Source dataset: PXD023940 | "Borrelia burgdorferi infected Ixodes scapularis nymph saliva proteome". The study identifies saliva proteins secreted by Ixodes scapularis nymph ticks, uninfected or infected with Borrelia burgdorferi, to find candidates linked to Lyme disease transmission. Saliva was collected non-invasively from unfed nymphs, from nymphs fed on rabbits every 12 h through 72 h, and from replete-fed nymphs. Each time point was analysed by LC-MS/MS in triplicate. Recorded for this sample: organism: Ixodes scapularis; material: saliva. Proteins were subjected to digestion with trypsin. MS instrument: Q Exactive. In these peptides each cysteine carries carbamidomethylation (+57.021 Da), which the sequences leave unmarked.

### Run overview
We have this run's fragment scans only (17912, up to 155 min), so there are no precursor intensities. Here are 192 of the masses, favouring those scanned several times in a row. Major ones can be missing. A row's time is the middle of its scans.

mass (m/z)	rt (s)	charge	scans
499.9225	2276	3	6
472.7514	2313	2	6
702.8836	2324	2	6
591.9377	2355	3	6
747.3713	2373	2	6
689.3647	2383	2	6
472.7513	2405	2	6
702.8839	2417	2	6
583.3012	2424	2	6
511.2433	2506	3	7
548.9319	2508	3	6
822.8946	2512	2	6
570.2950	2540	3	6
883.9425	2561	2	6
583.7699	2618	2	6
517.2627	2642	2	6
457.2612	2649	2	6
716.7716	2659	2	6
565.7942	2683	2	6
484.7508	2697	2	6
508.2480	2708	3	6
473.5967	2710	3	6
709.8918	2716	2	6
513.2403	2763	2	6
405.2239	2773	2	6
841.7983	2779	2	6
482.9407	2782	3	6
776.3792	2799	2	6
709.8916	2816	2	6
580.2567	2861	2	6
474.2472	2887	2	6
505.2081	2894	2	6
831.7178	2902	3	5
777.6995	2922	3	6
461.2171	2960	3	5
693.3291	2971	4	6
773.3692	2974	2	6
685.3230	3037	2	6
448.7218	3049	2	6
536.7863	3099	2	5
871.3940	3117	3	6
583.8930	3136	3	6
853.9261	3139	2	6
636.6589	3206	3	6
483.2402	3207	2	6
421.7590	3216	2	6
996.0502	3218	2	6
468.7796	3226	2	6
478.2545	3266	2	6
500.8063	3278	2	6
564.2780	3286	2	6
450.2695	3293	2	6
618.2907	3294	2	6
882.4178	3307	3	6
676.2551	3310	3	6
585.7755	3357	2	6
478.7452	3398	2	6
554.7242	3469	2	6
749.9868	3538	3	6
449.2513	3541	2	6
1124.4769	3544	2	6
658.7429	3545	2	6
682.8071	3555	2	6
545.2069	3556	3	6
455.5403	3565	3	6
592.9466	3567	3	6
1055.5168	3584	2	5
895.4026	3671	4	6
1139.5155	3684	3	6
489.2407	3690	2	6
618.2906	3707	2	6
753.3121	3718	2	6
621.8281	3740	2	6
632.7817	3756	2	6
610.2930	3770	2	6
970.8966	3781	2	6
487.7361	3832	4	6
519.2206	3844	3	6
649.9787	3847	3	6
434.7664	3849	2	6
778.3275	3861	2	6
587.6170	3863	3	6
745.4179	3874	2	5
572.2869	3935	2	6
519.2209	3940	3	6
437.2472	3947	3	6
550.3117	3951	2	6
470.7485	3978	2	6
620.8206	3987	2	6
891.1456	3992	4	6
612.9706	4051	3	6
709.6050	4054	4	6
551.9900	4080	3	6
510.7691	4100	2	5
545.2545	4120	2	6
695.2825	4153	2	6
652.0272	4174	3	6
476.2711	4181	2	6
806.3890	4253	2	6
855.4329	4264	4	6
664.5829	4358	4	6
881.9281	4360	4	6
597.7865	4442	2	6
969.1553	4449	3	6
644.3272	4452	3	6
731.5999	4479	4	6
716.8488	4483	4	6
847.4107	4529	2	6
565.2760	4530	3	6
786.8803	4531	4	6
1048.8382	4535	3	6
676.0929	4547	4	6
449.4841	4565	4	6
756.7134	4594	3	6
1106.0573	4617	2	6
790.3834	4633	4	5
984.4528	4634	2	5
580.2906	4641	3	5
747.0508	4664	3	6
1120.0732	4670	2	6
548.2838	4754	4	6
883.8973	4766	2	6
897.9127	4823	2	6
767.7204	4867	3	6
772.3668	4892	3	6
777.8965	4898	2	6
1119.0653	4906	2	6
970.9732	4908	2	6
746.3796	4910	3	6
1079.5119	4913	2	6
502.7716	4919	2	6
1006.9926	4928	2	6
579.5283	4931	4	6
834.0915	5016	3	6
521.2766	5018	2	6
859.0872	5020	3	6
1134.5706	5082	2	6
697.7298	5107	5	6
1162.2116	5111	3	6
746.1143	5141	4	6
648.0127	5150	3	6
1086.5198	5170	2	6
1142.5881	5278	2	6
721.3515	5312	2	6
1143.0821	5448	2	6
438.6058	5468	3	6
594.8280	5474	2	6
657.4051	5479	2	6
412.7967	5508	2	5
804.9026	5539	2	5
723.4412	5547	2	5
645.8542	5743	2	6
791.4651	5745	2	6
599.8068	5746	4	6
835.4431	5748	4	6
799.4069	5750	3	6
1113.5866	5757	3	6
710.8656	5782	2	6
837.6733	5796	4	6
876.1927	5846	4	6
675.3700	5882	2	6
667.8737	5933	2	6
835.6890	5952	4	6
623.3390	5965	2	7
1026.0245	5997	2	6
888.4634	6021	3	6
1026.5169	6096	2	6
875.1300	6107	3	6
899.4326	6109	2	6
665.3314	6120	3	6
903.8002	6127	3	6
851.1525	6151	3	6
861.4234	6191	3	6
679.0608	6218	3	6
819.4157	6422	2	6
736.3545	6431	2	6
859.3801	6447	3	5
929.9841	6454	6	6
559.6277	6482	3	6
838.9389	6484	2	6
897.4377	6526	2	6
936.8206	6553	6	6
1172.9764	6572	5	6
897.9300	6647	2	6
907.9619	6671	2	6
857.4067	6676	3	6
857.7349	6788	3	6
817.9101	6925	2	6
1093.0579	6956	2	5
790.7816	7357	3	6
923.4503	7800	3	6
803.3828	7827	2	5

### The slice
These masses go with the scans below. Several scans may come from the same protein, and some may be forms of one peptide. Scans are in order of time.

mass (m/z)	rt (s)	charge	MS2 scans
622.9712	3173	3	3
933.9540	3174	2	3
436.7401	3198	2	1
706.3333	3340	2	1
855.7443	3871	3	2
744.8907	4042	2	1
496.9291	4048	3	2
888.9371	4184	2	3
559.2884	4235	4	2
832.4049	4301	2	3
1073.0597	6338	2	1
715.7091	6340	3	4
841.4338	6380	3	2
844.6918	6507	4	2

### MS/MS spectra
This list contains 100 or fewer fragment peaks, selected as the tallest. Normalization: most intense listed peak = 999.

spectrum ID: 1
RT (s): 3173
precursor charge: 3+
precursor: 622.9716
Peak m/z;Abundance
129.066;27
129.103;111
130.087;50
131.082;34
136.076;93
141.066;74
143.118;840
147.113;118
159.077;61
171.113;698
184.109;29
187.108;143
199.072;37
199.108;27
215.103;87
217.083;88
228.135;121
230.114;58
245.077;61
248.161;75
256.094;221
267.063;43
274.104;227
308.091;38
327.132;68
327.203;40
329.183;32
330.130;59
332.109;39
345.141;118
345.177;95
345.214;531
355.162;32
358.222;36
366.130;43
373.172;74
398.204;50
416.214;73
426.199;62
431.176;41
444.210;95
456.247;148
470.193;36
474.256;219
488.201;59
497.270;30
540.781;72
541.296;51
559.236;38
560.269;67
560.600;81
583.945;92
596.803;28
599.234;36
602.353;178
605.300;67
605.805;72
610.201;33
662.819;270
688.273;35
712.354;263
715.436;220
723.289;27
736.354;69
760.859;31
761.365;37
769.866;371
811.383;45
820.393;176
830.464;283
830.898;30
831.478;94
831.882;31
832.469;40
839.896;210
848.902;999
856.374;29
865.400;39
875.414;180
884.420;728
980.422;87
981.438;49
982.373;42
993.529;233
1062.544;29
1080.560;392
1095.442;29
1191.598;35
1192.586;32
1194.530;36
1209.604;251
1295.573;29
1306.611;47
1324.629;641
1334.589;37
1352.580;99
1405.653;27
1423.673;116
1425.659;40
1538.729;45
Annotated peaks: [(147.113, "y1 +K"), (248.161, "y2 +T"), (345.214, "y3 +P"), (474.256, "y4 +E"), (602.353, "y5 +K"), (715.436, "y6 +L"), (358.222, "y6^2+"), (830.464, "y7 +D"), (993.529, "y8 +Y"), (497.270, "y8^2+"), (1080.560, "y9 +S"), (540.781, "y9^2+"), (1209.604, "y10 +E"), (605.300, "y10^2+"), (1324.629, "y11 +D"), (662.819, "y11^2+"), (712.354, "y12^2+ +V"), (1538.729, "y13 +D"), (769.866, "y13^2+"), (820.393, "y14^2+ +T"), (848.902, "y15^2+ +G"), (884.420, "y16^2+ +A"), (171.113, "b2 +VA"), (228.135, "b3 +G"), (329.183, "b4 +T"), (444.210, "b5 +D"), (129.103, "y1-H2O"), (130.087, "y1-NH3"), (327.203, "y3-H2O"), (456.247, "y4-H2O"), (1062.544, "y9-H2O"), (1191.598, "y10-H2O"), (1192.586, "y10-NH3"), (1306.611, "y11-H2O"), (760.859, "y13-H2O^2+"), (811.383, "y14-H2O^2+"), (839.896, "y15-H2O^2+"), (875.414, "y16-H2O^2+"), (426.199, "b5-H2O"), (856.374, "b9-H2O"), (143.118, "a2"), (416.214, "a5"), (129.066, "internal-AG"), (131.082, "internal-GT-CO"), (141.066, "internal-GT-H2O"), (159.077, "internal-GT"), (187.108, "internal-DV-CO"), (199.072, "internal-TD-H2O"), (199.108, "internal-PT"), (215.103, "internal-DV"), (217.083, "internal-TD"), (230.114, "internal-AGT"), (245.077, "internal-DE"), (256.094, "internal-GTD-H2O"), (274.104, "internal-GTD"), (330.130, "internal-DVD"), (332.109, "internal-DES"), (345.141, "internal-AGTD"), (366.130, "internal-SYD"), (373.172, "internal-GTDV"), (431.176, "internal-TDVD"), (136.076, "Imm-Y"), (605.805, "y10^2+ isotope"), (761.365, "y13-H2O^2+ isotope")]
Match: VAGTDVDESYDLKEPTK
Reliability: secure
Other contenders: none in contention
From: TEP1-F (A0A4D5RH81)

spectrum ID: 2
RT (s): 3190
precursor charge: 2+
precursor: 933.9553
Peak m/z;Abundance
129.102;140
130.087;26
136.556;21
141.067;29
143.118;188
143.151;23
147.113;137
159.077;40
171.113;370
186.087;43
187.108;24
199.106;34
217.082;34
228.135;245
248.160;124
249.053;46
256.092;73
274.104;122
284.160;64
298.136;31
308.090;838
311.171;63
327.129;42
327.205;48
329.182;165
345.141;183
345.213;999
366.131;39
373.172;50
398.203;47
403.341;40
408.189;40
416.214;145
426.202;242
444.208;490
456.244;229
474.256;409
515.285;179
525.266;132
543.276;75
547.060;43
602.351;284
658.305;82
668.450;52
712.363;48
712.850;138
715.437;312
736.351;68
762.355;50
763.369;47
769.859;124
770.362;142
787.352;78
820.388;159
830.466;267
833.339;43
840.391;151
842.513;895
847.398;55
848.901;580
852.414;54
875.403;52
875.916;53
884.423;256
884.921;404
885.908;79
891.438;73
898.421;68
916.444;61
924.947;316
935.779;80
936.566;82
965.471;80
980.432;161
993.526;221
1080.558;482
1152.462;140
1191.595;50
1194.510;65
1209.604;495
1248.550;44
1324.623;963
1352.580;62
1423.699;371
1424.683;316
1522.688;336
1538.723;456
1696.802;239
Same neutral mass as scan 1, at another charge and at about the same time. The peaks in common include that scan's y9, y10, y11, y13, y13^2+, y14^2+, y15^2+ and y16^2+.
Annotated peaks: [(147.113, "y1 +K"), (248.160, "y2 +T"), (345.213, "y3 +P"), (474.256, "y4 +E"), (602.351, "y5 +K"), (715.437, "y6 +L"), (830.466, "y7 +D"), (993.526, "y8 +Y"), (1080.558, "y9 +S"), (1209.604, "y10 +E"), (1324.623, "y11 +D"), (1423.699, "y12 +V"), (1538.723, "y13 +D"), (769.859, "y13^2+"), (820.388, "y14^2+ +T"), (1696.802, "y15 +G"), (848.901, "y15^2+"), (884.423, "y16^2+ +A"), (171.113, "b2 +VA"), (228.135, "b3 +G"), (329.182, "b4 +T"), (444.208, "b5 +D"), (543.276, "b6 +V"), (658.305, "b7 +D"), (787.352, "b8 +E"), (1152.462, "b11 +SYD"), (1522.688, "b14 +LKE"), (129.102, "y1-H2O"), (130.087, "y1-NH3"), (327.205, "y3-H2O"), (456.244, "y4-H2O"), (1191.595, "y10-H2O"), (840.391, "y15-NH3^2+"), (875.403, "y16-H2O^2+"), (311.171, "b4-H2O"), (426.202, "b5-H2O"), (525.266, "b6-H2O"), (143.118, "a2"), (416.214, "a5"), (515.285, "a6"), (924.947, "parent-H2O^2+"), (141.067, "internal-GT-H2O"), (159.077, "internal-GT"), (199.106, "internal-PT"), (217.082, "internal-TD"), (256.092, "internal-GTD-H2O"), (274.104, "internal-GTD"), (345.141, "internal-AGTD"), (366.131, "internal-SYD"), (373.172, "internal-GTDV"), (770.362, "y13^2+ isotope"), (884.921, "y16^2+ isotope")]
Match: VAGTDVDESYDLKEPTK
Reliability: secure
Other contenders: none in contention
From: TEP1-F (A0A4D5RH81)

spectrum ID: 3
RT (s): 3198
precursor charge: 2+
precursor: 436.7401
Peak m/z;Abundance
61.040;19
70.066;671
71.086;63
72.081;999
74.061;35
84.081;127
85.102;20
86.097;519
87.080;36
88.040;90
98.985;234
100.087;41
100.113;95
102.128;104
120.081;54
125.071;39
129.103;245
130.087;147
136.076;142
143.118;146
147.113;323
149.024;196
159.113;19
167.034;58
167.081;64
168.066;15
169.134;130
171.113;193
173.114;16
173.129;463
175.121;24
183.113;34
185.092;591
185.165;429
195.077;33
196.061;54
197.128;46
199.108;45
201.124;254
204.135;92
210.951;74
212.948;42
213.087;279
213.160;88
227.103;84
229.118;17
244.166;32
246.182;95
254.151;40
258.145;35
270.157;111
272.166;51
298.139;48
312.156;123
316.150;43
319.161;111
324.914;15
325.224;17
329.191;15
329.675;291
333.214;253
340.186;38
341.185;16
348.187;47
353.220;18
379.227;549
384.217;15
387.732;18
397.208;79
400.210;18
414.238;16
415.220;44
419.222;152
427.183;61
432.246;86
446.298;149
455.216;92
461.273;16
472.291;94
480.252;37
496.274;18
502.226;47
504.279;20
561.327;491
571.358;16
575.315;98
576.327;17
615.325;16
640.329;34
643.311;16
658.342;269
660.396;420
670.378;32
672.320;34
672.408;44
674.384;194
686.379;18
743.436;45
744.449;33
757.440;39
Annotated peaks: [(147.113, "y1 +K"), (246.182, "y2 +V"), (333.214, "y3 +S"), (446.298, "y4 +I"), (561.327, "y5 +D"), (660.396, "y6 +V"), (757.440, "y7 +P"), (379.227, "y7^2+"), (213.087, "b2 +DP"), (312.156, "b3 +V"), (427.183, "b4 +D"), (129.103, "y1-H2O"), (130.087, "y1-NH3"), (195.077, "b2-H2O"), (88.040, "a1"), (185.092, "a2"), (169.134, "internal-PV-CO"), (173.129, "internal-IS-CO"), (183.113, "internal-IS-H2O"), (197.128, "internal-PV"), (201.124, "internal-IS"), (229.118, "internal-DI"), (298.139, "internal-DIS-H2O"), (316.150, "internal-DIS"), (415.220, "internal-VDIS"), (70.066, "Imm-P"), (72.081, "Imm-V"), (84.081, "Imm-K-NH3"), (86.097, "Imm-L/I")]
Match: DPVDISVK
Reliability: secure
Other contenders: none in contention
From: TEP1-F (A0A4D5RH81)

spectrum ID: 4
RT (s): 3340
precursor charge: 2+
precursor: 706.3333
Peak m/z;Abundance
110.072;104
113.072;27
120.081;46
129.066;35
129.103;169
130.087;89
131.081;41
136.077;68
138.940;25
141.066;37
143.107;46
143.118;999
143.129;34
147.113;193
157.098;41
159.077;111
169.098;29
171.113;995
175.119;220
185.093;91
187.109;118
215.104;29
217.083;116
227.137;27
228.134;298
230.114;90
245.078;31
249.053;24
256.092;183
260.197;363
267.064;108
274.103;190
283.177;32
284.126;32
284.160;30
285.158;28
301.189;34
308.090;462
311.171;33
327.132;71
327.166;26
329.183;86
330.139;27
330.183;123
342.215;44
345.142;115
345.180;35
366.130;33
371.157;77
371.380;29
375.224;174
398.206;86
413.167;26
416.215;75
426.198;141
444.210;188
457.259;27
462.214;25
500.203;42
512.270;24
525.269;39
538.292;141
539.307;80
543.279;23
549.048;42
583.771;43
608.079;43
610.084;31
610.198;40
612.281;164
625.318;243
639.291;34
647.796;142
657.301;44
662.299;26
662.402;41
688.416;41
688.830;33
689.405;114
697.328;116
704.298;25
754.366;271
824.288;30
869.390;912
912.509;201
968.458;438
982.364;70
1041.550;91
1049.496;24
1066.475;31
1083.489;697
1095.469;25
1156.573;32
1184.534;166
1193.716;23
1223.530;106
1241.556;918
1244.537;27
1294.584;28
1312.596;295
Against scan 1, this peptide measures about 455.24 Da lighter. The peaks in common include that scan's b2, b3, b4, b5 and y1. Shifted by that mass: scan 1's y6 to 260.197 (y2 here), y7 to 375.224 (y3 here), y8 to 538.292 (y4 here), y9 to 625.318 (y5 here), y10 to 754.366 (y6 here).
Annotated peaks: [(147.113, "y1 +K"), (260.197, "y2 +L"), (375.224, "y3 +D"), (538.292, "y4 +Y"), (625.318, "y5 +S"), (754.366, "y6 +E"), (869.390, "y7 +D"), (968.458, "y8 +V"), (1083.489, "y9 +D"), (1184.534, "y10 +T"), (1241.556, "y11 +G"), (1312.596, "y12 +A"), (171.113, "b2 +VA"), (228.134, "b3 +G"), (329.183, "b4 +T"), (444.210, "b5 +D"), (543.279, "b6 +V"), (129.103, "y1-H2O"), (130.087, "y1-NH3"), (583.771, "y10-H2O^2+"), (1223.530, "y11-H2O"), (612.281, "y11-H2O^2+"), (1294.584, "y12-H2O"), (647.796, "y12-H2O^2+"), (311.171, "b4-H2O"), (426.198, "b5-H2O"), (525.269, "b6-H2O"), (143.118, "a2"), (301.189, "a4"), (416.215, "a5"), (697.328, "parent-H2O^2+"), (129.066, "internal-AG"), (131.081, "internal-GT-CO"), (141.066, "internal-GT-H2O"), (159.077, "internal-GT"), (187.109, "internal-DV-CO"), (215.104, "internal-DV"), (217.083, "internal-TD"), (230.114, "internal-AGT"), (245.078, "internal-DE"), (256.092, "internal-GTD-H2O"), (274.103, "internal-GTD"), (345.142, "internal-AGTD"), (366.130, "internal-SYD"), (136.077, "Imm-Y")]
Match: VAGTDVDESYDLK
Reliability: secure
Other contenders: none in contention
From: TEP1-F (A0A4D5RH81)

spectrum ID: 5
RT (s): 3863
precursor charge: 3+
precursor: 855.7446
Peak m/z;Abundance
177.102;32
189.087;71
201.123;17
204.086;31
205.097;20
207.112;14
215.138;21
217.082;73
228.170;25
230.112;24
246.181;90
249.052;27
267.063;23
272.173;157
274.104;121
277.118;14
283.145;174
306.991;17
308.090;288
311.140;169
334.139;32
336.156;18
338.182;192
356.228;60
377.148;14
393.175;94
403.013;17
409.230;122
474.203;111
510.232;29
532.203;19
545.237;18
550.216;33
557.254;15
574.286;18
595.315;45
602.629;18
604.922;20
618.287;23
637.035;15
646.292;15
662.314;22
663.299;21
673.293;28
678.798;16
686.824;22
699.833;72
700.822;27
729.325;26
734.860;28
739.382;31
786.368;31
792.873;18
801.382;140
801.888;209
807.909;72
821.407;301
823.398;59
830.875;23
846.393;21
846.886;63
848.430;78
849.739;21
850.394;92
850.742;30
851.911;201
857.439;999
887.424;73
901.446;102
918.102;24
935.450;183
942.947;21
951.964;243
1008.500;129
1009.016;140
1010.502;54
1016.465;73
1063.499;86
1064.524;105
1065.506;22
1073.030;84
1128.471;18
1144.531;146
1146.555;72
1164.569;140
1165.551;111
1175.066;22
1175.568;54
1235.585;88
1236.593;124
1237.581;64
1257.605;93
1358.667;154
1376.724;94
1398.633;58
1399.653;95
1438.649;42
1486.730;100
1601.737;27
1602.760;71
Annotated peaks: [(246.181, "y2 +VK"), (935.450, "y8"), (1146.555, "y10 +PN"), (1601.737, "y14"), (801.382, "y14^2+"), (851.911, "y15^2+ +T"), (901.446, "y16^2+ +V"), (951.964, "y17^2+ +T"), (1008.500, "y18^2+ +L"), (1073.030, "y19^2+ +E"), (1175.066, "y21^2+ +GF"), (217.082, "b2 +SE"), (274.104, "b3 +G"), (550.216, "b5 +FE"), (663.299, "b6 +L"), (228.170, "y2-H2O"), (1257.605, "y11-H2O"), (792.873, "y14-NH3^2+"), (942.947, "y17-H2O^2+"), (1064.524, "y19-NH3^2+"), (532.203, "b5-H2O"), (1144.531, "b11-H2O"), (189.087, "a2"), (849.739, "parent-H2O^3+"), (334.139, "internal-EGF"), (801.888, "y14^2+ isotope"), (1175.568, "y21^2+ isotope")]
Match: SEGFELTVTPTQEPNKCNTADVK
Reliability: secure
Other contenders: none in contention
From: TEP1-F (A0A4D5RH81)

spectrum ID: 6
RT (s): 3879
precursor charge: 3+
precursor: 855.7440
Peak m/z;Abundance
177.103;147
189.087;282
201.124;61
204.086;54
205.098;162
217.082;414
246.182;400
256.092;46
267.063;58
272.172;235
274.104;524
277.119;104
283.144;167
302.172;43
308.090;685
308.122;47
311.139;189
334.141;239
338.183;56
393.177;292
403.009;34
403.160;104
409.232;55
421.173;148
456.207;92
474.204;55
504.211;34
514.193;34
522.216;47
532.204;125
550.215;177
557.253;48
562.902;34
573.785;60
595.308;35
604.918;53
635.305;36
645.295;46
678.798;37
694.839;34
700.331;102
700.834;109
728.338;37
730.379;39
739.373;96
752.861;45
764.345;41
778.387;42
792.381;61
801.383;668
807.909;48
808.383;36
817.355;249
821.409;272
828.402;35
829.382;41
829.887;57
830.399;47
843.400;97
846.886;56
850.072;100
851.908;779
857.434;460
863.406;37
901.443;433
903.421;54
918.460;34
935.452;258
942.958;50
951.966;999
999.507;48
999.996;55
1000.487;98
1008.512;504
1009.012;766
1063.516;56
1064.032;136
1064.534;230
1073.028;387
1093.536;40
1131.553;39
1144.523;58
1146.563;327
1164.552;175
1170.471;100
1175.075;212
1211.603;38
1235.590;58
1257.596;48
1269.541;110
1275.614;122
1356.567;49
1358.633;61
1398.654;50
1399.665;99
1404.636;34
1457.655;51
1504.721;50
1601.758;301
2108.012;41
The same precursor as scan 5 and at about the same time. The peaks in common include that scan's y14, y14^2+, y15^2+, y16^2+, y17^2+, y18^2+, y19^2+ and y21^2+.
Annotated peaks: [(246.182, "y2 +VK"), (1146.563, "y10"), (573.785, "y10^2+"), (1504.721, "y13 +TQE"), (752.861, "y13^2+"), (1601.758, "y14 +P"), (801.383, "y14^2+"), (851.908, "y15^2+ +T"), (901.443, "y16^2+ +V"), (951.966, "y17^2+ +T"), (1008.512, "y18^2+ +L"), (1073.028, "y19^2+ +E"), (1175.075, "y21^2+ +GF"), (217.082, "b2 +SE"), (274.104, "b3 +G"), (421.173, "b4 +F"), (550.215, "b5 +E"), (764.345, "b7 +LT"), (1257.596, "y11-H2O"), (792.381, "y14-H2O^2+"), (843.400, "y15-NH3^2+"), (942.958, "y17-H2O^2+"), (999.507, "y18-H2O^2+"), (999.996, "y18-NH3^2+"), (1064.032, "y19-H2O^2+"), (256.092, "b3-H2O"), (403.160, "b4-H2O"), (532.204, "b5-H2O"), (189.087, "a2"), (393.177, "a4"), (522.216, "a5"), (850.072, "parent-NH3^3+"), (177.103, "internal-GF-CO"), (201.124, "internal-TV"), (205.098, "internal-GF"), (277.119, "internal-FE"), (302.172, "internal-TVT"), (334.141, "internal-EGF"), (456.207, "internal-PTQE"), (1009.012, "y18^2+ isotope"), (1064.534, "y19-H2O^2+ isotope")]
Match: SEGFELTVTPTQEPNKCNTADVK
Reliability: secure
Other contenders: none in contention
From: TEP1-F (A0A4D5RH81)

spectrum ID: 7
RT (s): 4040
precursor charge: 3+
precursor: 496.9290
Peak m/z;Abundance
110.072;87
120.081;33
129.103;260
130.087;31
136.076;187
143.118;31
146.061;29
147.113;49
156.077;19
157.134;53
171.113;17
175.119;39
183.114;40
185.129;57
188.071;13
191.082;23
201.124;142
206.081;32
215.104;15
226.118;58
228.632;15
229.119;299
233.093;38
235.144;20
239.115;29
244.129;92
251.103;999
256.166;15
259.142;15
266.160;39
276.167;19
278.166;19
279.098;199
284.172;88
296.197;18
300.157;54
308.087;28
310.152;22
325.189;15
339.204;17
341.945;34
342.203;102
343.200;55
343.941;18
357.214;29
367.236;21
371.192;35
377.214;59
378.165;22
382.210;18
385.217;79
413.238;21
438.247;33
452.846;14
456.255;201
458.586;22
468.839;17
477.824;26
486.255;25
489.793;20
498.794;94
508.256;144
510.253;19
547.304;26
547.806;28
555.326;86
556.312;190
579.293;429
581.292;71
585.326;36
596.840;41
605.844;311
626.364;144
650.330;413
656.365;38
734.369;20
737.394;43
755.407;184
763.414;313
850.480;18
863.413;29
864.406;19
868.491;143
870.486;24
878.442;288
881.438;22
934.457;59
Annotated peaks: [(147.113, "y1 +K"), (284.172, "y2 +H"), (385.217, "y3 +T"), (456.255, "y4 +A"), (228.632, "y4^2+"), (555.326, "y5 +V"), (278.166, "y5^2+"), (626.364, "y6 +A"), (755.407, "y7 +E"), (868.491, "y8 +L"), (498.794, "y9^2+ +K"), (556.312, "y10^2+ +D"), (605.844, "y11^2+ +V"), (458.586, "y12^3+ +Y"), (279.098, "b2 +DY"), (378.165, "b3 +V"), (734.369, "b6 +DKL"), (863.413, "b7 +E"), (934.457, "b8 +A"), (129.103, "y1-H2O"), (130.087, "y1-NH3"), (266.160, "y2-H2O"), (438.247, "y4-H2O"), (737.394, "y7-H2O"), (850.480, "y8-H2O"), (489.793, "y9-H2O^2+"), (547.304, "y10-H2O^2+"), (596.840, "y11-H2O^2+"), (508.256, "b9-H2O^2+"), (251.103, "a2"), (143.118, "internal-AV-CO"), (171.113, "internal-AV"), (215.104, "internal-VD"), (239.115, "internal-TH"), (244.129, "internal-DK"), (300.157, "internal-EAV"), (310.152, "internal-ATH"), (343.200, "internal-VDK"), (357.214, "internal-DKL"), (371.192, "internal-EAVA"), (486.255, "internal-DKLE"), (110.072, "Imm-H"), (136.076, "Imm-Y"), (547.806, "y10-H2O^2+ isotope")]
Match: DYVDKLEAVATHK
Reliability: secure
Other contenders: none in contention
From: TEP1-F (A0A4D5RH81)
Looks chimeric with: IDLAAMTTR (2+, m/z 496.27): y1 175.119, b2 229.119, y2 276.167, b3 342.203, y3 377.214, b4 413.238, y5 579.293, y6 650.330, y7 763.414, y8 878.442

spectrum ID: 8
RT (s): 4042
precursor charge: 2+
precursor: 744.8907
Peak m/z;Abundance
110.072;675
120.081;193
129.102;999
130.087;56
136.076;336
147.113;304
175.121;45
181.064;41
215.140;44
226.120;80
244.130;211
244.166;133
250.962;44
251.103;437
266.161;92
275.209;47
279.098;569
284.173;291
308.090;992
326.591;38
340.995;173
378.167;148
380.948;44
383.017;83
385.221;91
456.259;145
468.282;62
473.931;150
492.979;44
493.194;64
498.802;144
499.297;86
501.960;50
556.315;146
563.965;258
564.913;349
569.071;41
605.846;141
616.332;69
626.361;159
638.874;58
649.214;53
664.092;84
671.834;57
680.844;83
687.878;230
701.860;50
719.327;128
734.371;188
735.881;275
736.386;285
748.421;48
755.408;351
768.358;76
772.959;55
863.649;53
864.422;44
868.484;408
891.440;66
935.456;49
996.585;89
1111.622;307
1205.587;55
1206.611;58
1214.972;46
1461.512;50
The same neutral mass as scan 7, in a different charge state and at about the same time. Shared peaks include that scan's y3, y4, y6, y7, y8, y9^2+, y10^2+ and y11^2+.
Annotated peaks: [(147.113, "y1 +K"), (284.173, "y2 +H"), (385.221, "y3 +T"), (456.259, "y4 +A"), (626.361, "y6 +AV"), (755.408, "y7 +E"), (868.484, "y8 +L"), (996.585, "y9 +K"), (498.802, "y9^2+"), (1111.622, "y10 +D"), (556.315, "y10^2+"), (605.846, "y11^2+ +V"), (279.098, "b2 +DY"), (378.167, "b3 +V"), (493.194, "b4 +D"), (734.371, "b6 +KL"), (671.834, "b12^2+"), (129.102, "y1-H2O"), (130.087, "y1-NH3"), (266.161, "y2-H2O"), (251.103, "a2"), (735.881, "parent-H2O^2+"), (736.386, "parent-NH3^2+"), (244.130, "internal-DK"), (110.072, "Imm-H"), (136.076, "Imm-Y")]
Match: DYVDKLEAVATHK
Reliability: secure
Other contenders: none in contention
From: TEP1-F (A0A4D5RH81)

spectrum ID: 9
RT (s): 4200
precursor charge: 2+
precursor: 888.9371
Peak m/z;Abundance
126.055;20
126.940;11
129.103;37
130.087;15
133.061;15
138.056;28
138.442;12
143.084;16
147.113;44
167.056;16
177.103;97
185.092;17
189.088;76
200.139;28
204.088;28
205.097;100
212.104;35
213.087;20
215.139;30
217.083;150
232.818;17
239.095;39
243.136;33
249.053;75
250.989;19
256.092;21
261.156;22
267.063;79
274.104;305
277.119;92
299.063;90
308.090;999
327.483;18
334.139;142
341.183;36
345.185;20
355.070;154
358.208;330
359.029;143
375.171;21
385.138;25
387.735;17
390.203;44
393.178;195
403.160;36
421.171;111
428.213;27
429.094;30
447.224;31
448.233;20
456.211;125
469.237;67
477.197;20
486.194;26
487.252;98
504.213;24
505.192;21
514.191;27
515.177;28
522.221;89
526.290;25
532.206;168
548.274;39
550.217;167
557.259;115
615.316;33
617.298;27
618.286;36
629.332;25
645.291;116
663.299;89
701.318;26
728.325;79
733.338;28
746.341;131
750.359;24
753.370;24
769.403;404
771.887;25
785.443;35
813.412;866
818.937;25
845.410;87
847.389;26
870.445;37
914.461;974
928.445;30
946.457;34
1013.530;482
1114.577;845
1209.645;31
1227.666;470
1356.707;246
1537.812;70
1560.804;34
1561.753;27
Against scan 6, this peptide measures about 788.35 Da lighter. The peaks in common include scan 6's b2, b3, b4 and b5. Moved by the same mass: scan 6's y10 to 358.208 (y3 here), y14 to 813.412 (y7 here).
Annotated peaks: [(147.113, "y1 +K"), (261.156, "y2 +N"), (358.208, "y3 +P"), (487.252, "y4 +E"), (615.316, "y5 +Q"), (813.412, "y7 +PT"), (914.461, "y8 +T"), (1013.530, "y9 +V"), (1114.577, "y10 +T"), (1227.666, "y11 +L"), (1356.707, "y12 +E"), (1560.804, "y14 +GF"), (217.083, "b2 +SE"), (274.104, "b3 +G"), (421.171, "b4 +F"), (550.217, "b5 +E"), (663.299, "b6 +L"), (129.103, "y1-H2O"), (130.087, "y1-NH3"), (341.183, "y3-NH3"), (469.237, "y4-H2O"), (1209.645, "y11-H2O"), (771.887, "y14-H2O^2+"), (256.092, "b3-H2O"), (403.160, "b4-H2O"), (532.206, "b5-H2O"), (645.291, "b6-H2O"), (746.341, "b7-H2O"), (946.457, "b9-H2O"), (189.088, "a2"), (393.178, "a4"), (522.221, "a5"), (177.103, "internal-GF-CO"), (205.097, "internal-GF"), (212.104, "internal-PN"), (215.139, "internal-LT"), (243.136, "internal-EL"), (277.119, "internal-FE"), (334.139, "internal-EGF"), (390.203, "internal-FEL"), (428.213, "internal-TPTQ"), (447.224, "internal-GFEL"), (456.211, "internal-PTQE")]
Match: SEGFELTVTPTQEPNK
Reliability: secure
Other contenders: none in contention
From: TEP1-F (A0A4D5RH81)

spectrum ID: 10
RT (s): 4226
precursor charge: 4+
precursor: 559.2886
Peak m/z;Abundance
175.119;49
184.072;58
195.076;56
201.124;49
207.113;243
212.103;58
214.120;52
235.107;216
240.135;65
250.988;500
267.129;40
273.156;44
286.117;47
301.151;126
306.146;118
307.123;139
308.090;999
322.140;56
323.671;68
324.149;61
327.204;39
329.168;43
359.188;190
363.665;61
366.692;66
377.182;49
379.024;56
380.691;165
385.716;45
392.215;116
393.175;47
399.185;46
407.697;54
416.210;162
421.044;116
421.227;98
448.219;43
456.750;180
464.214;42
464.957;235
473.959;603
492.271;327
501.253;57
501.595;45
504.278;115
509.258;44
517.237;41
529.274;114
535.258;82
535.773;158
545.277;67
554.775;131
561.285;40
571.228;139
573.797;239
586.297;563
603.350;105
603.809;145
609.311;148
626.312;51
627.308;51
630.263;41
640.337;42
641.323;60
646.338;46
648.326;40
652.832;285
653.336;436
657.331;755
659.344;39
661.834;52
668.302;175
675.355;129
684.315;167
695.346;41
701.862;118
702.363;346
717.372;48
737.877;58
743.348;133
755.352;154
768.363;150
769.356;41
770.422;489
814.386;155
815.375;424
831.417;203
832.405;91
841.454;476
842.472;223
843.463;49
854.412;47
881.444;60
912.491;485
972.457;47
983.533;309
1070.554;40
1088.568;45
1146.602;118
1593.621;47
Annotated peaks: [(392.215, "y4"), (529.274, "y5 +H"), (586.297, "y6 +G"), (657.331, "y7 +A"), (329.168, "y7^2+"), (770.422, "y8 +L"), (385.716, "y8^2+"), (841.454, "y9 +A"), (421.227, "y9^2+"), (912.491, "y10 +A"), (456.750, "y10^2+"), (983.533, "y11 +A"), (492.271, "y11^2+"), (1146.602, "y12 +Y"), (573.797, "y12^2+"), (609.311, "y13^2+ +A"), (652.832, "y14^2+ +S"), (702.363, "y15^2+ +V"), (737.877, "y16^2+ +A"), (212.103, "b2 +NP"), (267.129, "b5^2+ +SPH"), (324.149, "b6^2+ +N"), (380.691, "b7^2+ +L"), (831.417, "b8 +A"), (416.210, "b8^2+"), (509.258, "b10^2+ +VS"), (1088.568, "b11 +A"), (626.312, "b12^2+ +Y"), (661.834, "b13^2+ +A"), (201.124, "y2-NH3"), (195.076, "b2-NH3"), (630.263, "b6-NH3"), (743.348, "b7-NH3"), (814.386, "b8-NH3"), (407.697, "b8-NH3^2+"), (1070.554, "b11-H2O"), (535.773, "b11-H2O^2+"), (554.775, "parent-H2O^4+"), (207.113, "internal-AY-CO"), (214.120, "internal-AAA"), (235.107, "internal-AY"), (306.146, "internal-AYA"), (322.140, "internal-SAY"), (327.204, "internal-AAAL"), (377.182, "internal-AYAA"), (393.175, "internal-SAYA"), (653.336, "y14^2+ isotope")]
Match: NPSPHNLAVSAYAAALAGHSSAK
Reliability: secure
Other contenders: none in contention
From: TEP1-F (A0A4D5RH81)

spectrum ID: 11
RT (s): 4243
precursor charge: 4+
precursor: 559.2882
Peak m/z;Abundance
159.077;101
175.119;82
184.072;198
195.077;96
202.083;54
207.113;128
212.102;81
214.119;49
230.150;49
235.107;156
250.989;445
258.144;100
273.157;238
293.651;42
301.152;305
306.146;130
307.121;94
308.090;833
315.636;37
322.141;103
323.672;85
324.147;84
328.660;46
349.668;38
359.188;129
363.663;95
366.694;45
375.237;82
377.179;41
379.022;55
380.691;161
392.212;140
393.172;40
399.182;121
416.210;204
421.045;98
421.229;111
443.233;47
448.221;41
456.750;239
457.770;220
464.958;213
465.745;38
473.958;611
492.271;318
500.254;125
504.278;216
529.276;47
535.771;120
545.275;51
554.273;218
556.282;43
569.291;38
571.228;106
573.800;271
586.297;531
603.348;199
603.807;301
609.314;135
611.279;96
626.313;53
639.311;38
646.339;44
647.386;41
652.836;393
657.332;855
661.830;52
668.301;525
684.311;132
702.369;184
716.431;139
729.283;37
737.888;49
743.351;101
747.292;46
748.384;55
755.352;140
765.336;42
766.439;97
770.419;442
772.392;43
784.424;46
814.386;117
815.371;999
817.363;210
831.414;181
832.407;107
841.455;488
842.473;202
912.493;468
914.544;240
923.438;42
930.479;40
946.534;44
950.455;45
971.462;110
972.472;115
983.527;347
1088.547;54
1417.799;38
Same precursor as scan 10 and at about the same time. Recurring here: that scan's y10^2+, y11, y11^2+, y12^2+, y13^2+, y14^2+, y15^2+ and y16^2+.
Annotated peaks: [(392.212, "y4"), (529.276, "y5 +H"), (586.297, "y6 +G"), (293.651, "y6^2+"), (657.332, "y7 +A"), (770.419, "y8 +L"), (841.455, "y9 +A"), (421.229, "y9^2+"), (912.493, "y10 +A"), (456.750, "y10^2+"), (983.527, "y11 +A"), (492.271, "y11^2+"), (573.800, "y12^2+ +Y"), (609.314, "y13^2+ +A"), (652.836, "y14^2+ +S"), (702.369, "y15^2+ +V"), (737.888, "y16^2+ +A"), (212.102, "b2 +NP"), (324.147, "b6^2+"), (380.691, "b7^2+ +L"), (831.414, "b8 +A"), (416.210, "b8^2+"), (930.479, "b9 +V"), (465.745, "b9^2+"), (1088.547, "b11 +SA"), (626.313, "b12^2+ +Y"), (661.830, "b13^2+ +A"), (195.077, "b2-NH3"), (315.636, "b6-NH3^2+"), (743.351, "b7-NH3"), (814.386, "b8-NH3"), (500.254, "b10-H2O^2+"), (535.771, "b11-H2O^2+"), (159.077, "internal-SA"), (207.113, "internal-AY-CO"), (214.119, "internal-AAA"), (235.107, "internal-AY"), (258.144, "internal-AVS"), (306.146, "internal-AYA"), (322.141, "internal-SAY")]
Match: NPSPHNLAVSAYAAALAGHSSAK
Reliability: secure
Other contenders: none in contention
From: TEP1-F (A0A4D5RH81)

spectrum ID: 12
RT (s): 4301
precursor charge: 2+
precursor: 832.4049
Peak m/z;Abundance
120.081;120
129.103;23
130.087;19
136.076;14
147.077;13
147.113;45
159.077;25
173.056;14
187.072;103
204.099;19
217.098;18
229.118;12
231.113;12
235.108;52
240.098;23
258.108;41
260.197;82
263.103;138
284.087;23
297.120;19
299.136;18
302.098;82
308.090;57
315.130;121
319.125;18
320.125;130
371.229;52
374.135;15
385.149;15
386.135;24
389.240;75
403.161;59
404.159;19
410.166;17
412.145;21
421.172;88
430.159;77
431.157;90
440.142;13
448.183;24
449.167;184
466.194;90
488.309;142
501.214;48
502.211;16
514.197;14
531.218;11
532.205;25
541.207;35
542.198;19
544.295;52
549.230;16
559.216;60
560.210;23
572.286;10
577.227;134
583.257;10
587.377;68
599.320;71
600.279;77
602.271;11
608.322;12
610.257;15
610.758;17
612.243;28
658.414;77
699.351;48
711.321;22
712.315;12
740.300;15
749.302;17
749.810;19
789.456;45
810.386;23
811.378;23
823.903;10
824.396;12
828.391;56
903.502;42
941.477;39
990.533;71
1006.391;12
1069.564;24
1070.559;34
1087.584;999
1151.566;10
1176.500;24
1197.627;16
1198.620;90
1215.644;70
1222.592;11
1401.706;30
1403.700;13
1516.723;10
Annotated peaks: [(147.113, "y1 +K"), (260.197, "y2 +L"), (389.240, "y3 +E"), (488.309, "y4 +V"), (587.377, "y5 +V"), (658.414, "y6 +A"), (789.456, "y7 +M"), (903.502, "y8 +N"), (990.533, "y9 +S"), (1087.584, "y10 +P"), (544.295, "y10^2+"), (1215.644, "y11 +Q"), (608.322, "y11^2+"), (1401.706, "y13 +GE"), (1516.723, "y14 +D"), (263.103, "b2 +FD"), (320.125, "b3 +G"), (449.167, "b4 +E"), (577.227, "b5 +Q"), (1006.391, "b9"), (1176.500, "b11 +AV"), (129.103, "y1-H2O"), (130.087, "y1-NH3"), (371.229, "y3-H2O"), (1069.564, "y10-H2O"), (1070.559, "y10-NH3"), (1197.627, "y11-H2O"), (1198.620, "y11-NH3"), (599.320, "y11-H2O^2+"), (431.157, "b4-H2O"), (559.216, "b5-H2O"), (235.108, "a2"), (421.172, "a4"), (549.230, "a5"), (159.077, "internal-GE-CO"), (173.056, "internal-DG"), (187.072, "internal-GE"), (229.118, "internal-VE"), (240.098, "internal-EQ-H2O"), (258.108, "internal-EQ"), (284.087, "internal-DGE-H2O"), (297.120, "internal-GEQ-H2O"), (299.136, "internal-PSN"), (302.098, "internal-DGE"), (315.130, "internal-GEQ"), (404.159, "internal-SNMA"), (430.159, "internal-DGEQ"), (501.214, "internal-PSNMA"), (600.279, "internal-PSNMAV"), (120.081, "Imm-F")]
Match: FDGEQPSNMAVVELK
Reliability: secure
Other contenders: none in contention
From: TEP1-F (A0A4D5RH81)

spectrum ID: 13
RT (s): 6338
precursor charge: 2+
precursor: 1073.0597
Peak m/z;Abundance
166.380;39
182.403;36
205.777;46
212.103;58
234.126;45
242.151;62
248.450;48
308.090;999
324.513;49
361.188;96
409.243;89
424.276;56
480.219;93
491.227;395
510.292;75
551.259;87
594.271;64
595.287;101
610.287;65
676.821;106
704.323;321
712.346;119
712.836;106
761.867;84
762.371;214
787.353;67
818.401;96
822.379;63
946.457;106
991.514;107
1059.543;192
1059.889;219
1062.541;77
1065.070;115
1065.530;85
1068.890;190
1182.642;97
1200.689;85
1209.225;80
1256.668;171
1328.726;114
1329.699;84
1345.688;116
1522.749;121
Annotated peaks: [(409.243, "y3 +YVK"), (510.292, "y4 +T"), (1328.726, "y12"), (704.323, "b8"), (946.457, "b10 +IE"), (595.287, "b13^2+ +TAA"), (676.821, "b14^2+ +Y"), (712.346, "b15^2+ +A"), (1522.749, "b16 +V"), (761.867, "b16^2+"), (818.401, "b17^2+ +L"), (1182.642, "y11-NH3"), (551.259, "b12-NH3^2+")]
Match: KGSSASADIETAAYAVLTYVK
Reliability: probable
Other contenders: none in contention
From: TEP1-F (A0A4D5RH81)

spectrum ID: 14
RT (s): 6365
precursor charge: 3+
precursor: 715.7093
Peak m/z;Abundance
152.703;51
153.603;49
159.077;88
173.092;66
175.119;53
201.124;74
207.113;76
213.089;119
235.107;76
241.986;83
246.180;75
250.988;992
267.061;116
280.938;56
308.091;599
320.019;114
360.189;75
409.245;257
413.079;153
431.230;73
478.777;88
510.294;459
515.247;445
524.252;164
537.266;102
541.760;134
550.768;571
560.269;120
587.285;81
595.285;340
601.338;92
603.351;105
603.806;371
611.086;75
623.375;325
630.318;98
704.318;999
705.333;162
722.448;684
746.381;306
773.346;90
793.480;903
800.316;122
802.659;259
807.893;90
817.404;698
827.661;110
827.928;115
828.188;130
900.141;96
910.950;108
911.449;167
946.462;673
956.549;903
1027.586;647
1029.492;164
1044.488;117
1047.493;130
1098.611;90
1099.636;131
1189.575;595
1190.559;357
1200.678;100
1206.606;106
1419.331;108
The same neutral mass as scan 13, in a different charge state and at about the same time. The peaks in common include scan 13's b8, b10, b13^2+, y3 and y4.
Annotated peaks: [(246.180, "y2 +VK"), (409.245, "y3 +Y"), (510.294, "y4 +T"), (623.375, "y5 +L"), (722.448, "y6 +V"), (793.480, "y7 +A"), (956.549, "y8 +Y"), (478.777, "y8^2+"), (1027.586, "y9 +A"), (1098.611, "y10 +A"), (360.189, "b4"), (431.230, "b5 +A"), (704.318, "b8 +SAD"), (817.404, "b9 +I"), (946.462, "b10 +E"), (1047.493, "b11 +T"), (524.252, "b11^2+"), (1189.575, "b13 +AA"), (595.285, "b13^2+"), (207.113, "b5-H2O^2+"), (1029.492, "b11-H2O"), (515.247, "b11-H2O^2+"), (550.768, "b12-H2O^2+"), (159.077, "internal-SA"), (173.092, "internal-TA"), (235.107, "internal-AY")]
Match: KGSSASADIETAAYAVLTYVK
Reliability: secure
Other contenders: none in contention
From: TEP1-F (A0A4D5RH81)

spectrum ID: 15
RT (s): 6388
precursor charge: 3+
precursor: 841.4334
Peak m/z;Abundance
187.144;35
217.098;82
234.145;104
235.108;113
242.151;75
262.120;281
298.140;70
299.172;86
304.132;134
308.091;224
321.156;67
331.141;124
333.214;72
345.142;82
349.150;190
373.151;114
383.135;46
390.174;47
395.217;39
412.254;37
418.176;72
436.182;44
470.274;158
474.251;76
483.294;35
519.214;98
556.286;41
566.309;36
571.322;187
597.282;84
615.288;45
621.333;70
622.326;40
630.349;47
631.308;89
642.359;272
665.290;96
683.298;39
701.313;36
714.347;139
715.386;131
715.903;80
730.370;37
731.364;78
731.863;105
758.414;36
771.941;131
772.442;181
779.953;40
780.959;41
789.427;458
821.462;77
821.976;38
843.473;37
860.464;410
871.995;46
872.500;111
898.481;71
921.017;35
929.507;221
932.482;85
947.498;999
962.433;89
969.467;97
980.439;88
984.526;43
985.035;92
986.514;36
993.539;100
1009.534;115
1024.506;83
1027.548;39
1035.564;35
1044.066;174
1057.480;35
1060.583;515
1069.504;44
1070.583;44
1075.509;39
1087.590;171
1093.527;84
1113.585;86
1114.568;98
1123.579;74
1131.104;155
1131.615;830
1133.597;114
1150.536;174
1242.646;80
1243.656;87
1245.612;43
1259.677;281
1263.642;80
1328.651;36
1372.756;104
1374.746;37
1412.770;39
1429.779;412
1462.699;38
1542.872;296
Annotated peaks: [(234.145, "y2 +SK"), (333.214, "y3 +V"), (470.274, "y4 +H"), (571.322, "y5 +T"), (642.359, "y6 +A"), (789.427, "y7 +F"), (395.217, "y7^2+"), (860.464, "y8 +A"), (947.498, "y9 +S"), (474.251, "y9^2+"), (1060.583, "y10 +L"), (1131.615, "y11 +A"), (566.309, "y11^2+"), (1259.677, "y12 +Q"), (630.349, "y12^2+"), (1372.756, "y13 +L"), (1429.779, "y14 +G"), (715.386, "y14^2+"), (1542.872, "y15 +L"), (771.941, "y15^2+"), (821.462, "y16^2+ +V"), (871.995, "y17^2+ +T"), (929.507, "y18^2+ +D"), (993.539, "y19^2+ +Q"), (1044.066, "y20^2+ +T"), (1087.590, "y21^2+ +S"), (1131.104, "y22^2+ +S"), (262.120, "b3 +GGF"), (349.150, "b4 +S"), (436.182, "b5 +S"), (665.290, "b7 +TQ"), (980.439, "b10 +DTV"), (1093.527, "b11 +L"), (1150.536, "b12 +G"), (1263.642, "b13 +L"), (1462.699, "b15 +QA"), (1242.646, "y12-NH3"), (621.333, "y12-H2O^2+"), (1412.770, "y14-NH3"), (984.526, "y19-H2O^2+"), (985.035, "y19-NH3^2+"), (1035.564, "y20-NH3^2+"), (331.141, "b4-H2O"), (418.176, "b5-H2O"), (519.214, "b6-H2O"), (962.433, "b10-H2O"), (1075.509, "b11-H2O"), (1245.612, "b13-H2O"), (321.156, "a4"), (217.098, "internal-FS-H2O"), (235.108, "internal-FS"), (242.151, "internal-LQ"), (299.172, "internal-GLQ"), (345.142, "internal-TQD"), (412.254, "internal-LGLQ"), (772.442, "y15^2+ isotope"), (1243.656, "y12-NH3 isotope")]
Match: GGFSSTQDTVLGLQALSAFATHVSK
Reliability: secure
Other contenders: none in contention
From: TEP1-F (A0A4D5RH81)

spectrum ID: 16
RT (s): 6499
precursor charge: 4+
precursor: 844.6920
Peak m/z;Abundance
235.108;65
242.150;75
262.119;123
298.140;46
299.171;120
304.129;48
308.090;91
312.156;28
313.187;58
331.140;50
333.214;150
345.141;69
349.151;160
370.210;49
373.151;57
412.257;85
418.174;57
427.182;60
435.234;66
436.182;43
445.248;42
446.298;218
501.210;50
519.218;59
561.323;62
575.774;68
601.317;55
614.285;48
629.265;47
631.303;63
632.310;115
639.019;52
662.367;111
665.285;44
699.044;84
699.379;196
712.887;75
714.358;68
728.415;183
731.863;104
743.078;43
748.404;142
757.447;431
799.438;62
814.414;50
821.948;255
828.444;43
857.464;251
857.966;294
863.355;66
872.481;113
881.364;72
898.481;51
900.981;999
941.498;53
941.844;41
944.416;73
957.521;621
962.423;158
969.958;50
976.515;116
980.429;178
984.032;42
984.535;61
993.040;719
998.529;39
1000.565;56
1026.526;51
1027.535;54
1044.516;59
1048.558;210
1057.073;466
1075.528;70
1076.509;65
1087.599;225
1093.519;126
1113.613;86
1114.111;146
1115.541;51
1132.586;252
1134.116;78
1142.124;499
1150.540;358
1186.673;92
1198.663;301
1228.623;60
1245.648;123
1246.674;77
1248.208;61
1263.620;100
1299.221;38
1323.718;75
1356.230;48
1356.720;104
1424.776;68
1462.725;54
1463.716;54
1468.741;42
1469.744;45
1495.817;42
Against scan 15, this peptide measures about 853.46 Da heavier. Recurring here: scan 15's b4, b5, b7, b10, b11, b12, b13 and b15. Shifted by that mass: that scan's y2 to 1087.599 (y10 here), y3 to 1186.673 (y11 here), y4 to 1323.718 (y12 here), y5 to 1424.776 (y13 here), y6 to 1495.817 (y14 here).
Annotated peaks: [(333.214, "y3 +SVK"), (446.298, "y4 +I"), (561.323, "y5 +D"), (757.447, "y7 +PV"), (872.481, "y8 +D"), (1000.565, "y9 +K"), (1087.599, "y10 +S"), (1186.673, "y11 +V"), (1323.718, "y12 +H"), (662.367, "y12^2+"), (1424.776, "y13 +T"), (712.887, "y13^2+"), (1495.817, "y14 +A"), (748.404, "y14^2+"), (821.948, "y15^2+ +F"), (857.464, "y16^2+ +A"), (900.981, "y17^2+ +S"), (957.521, "y18^2+ +L"), (993.040, "y19^2+ +A"), (1057.073, "y20^2+ +Q"), (1113.613, "y21^2+ +L"), (1142.124, "y22^2+ +G"), (1198.663, "y23^2+ +L"), (799.438, "y23^3+"), (1248.208, "y24^2+ +V"), (1356.230, "y26^2+ +DT"), (262.119, "b3 +GGF"), (349.151, "b4 +S"), (436.182, "b5 +S"), (665.285, "b7 +TQ"), (881.364, "b9 +DT"), (980.429, "b10 +V"), (1093.519, "b11 +L"), (1150.540, "b12 +G"), (1263.620, "b13 +L"), (1462.725, "b15 +QA"), (984.032, "y19-H2O^2+"), (984.535, "y19-NH3^2+"), (1048.558, "y20-NH3^2+"), (331.140, "b4-H2O"), (418.174, "b5-H2O"), (519.218, "b6-H2O"), (863.355, "b9-H2O"), (962.423, "b10-H2O"), (235.108, "internal-FS"), (242.150, "internal-LQ"), (299.171, "internal-GLQ"), (312.156, "internal-DPV"), (313.187, "internal-LQA"), (345.141, "internal-TQD"), (370.210, "internal-GLQA"), (412.257, "internal-LGLQ"), (427.182, "internal-DPVD"), (857.966, "y16^2+ isotope"), (1114.111, "y21^2+ isotope"), (1356.720, "y26^2+ isotope"), (1463.716, "b15 isotope")]
Match: GGFSSTQDTVLGLQALSAFATHVSKDPVDISVK
Reliability: secure
Other contenders: none in contention
From: TEP1-F (A0A4D5RH81)

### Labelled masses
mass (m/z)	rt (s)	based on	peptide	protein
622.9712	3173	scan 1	VAGTDVDESYDLKEPTK	TEP1-F (A0A4D5RH81)
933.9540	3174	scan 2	VAGTDVDESYDLKEPTK	TEP1-F (A0A4D5RH81)
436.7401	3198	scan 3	DPVDISVK	TEP1-F (A0A4D5RH81)
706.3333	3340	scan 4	VAGTDVDESYDLK	TEP1-F (A0A4D5RH81)
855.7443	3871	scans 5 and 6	SEGFELTVTPTQEPNKCNTADVK	TEP1-F (A0A4D5RH81)
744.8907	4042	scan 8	DYVDKLEAVATHK	TEP1-F (A0A4D5RH81)
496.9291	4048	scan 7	DYVDKLEAVATHK	TEP1-F (A0A4D5RH81)
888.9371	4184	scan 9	SEGFELTVTPTQEPNK	TEP1-F (A0A4D5RH81)
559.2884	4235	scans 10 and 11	NPSPHNLAVSAYAAALAGHSSAK	TEP1-F (A0A4D5RH81)
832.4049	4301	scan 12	FDGEQPSNMAVVELK	TEP1-F (A0A4D5RH81)
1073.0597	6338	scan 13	KGSSASADIETAAYAVLTYVK	TEP1-F (A0A4D5RH81)
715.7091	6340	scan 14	KGSSASADIETAAYAVLTYVK	TEP1-F (A0A4D5RH81)
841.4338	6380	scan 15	GGFSSTQDTVLGLQALSAFATHVSK	TEP1-F (A0A4D5RH81)
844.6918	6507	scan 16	GGFSSTQDTVLGLQALSAFATHVSKDPVDISVK	TEP1-F (A0A4D5RH81)

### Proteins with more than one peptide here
- Scans 1, 2, 3, 4, 5, 6, 7, 8, 9, 10, 11, 12, 13, 14, 15 and 16: 11 peptides of TEP1-F (A0A4D5RH81). These scans cover residues 1175-1210, 1222-1242, 1267-1316, 1357-1379 and 1384-1398 of its 1486 residues.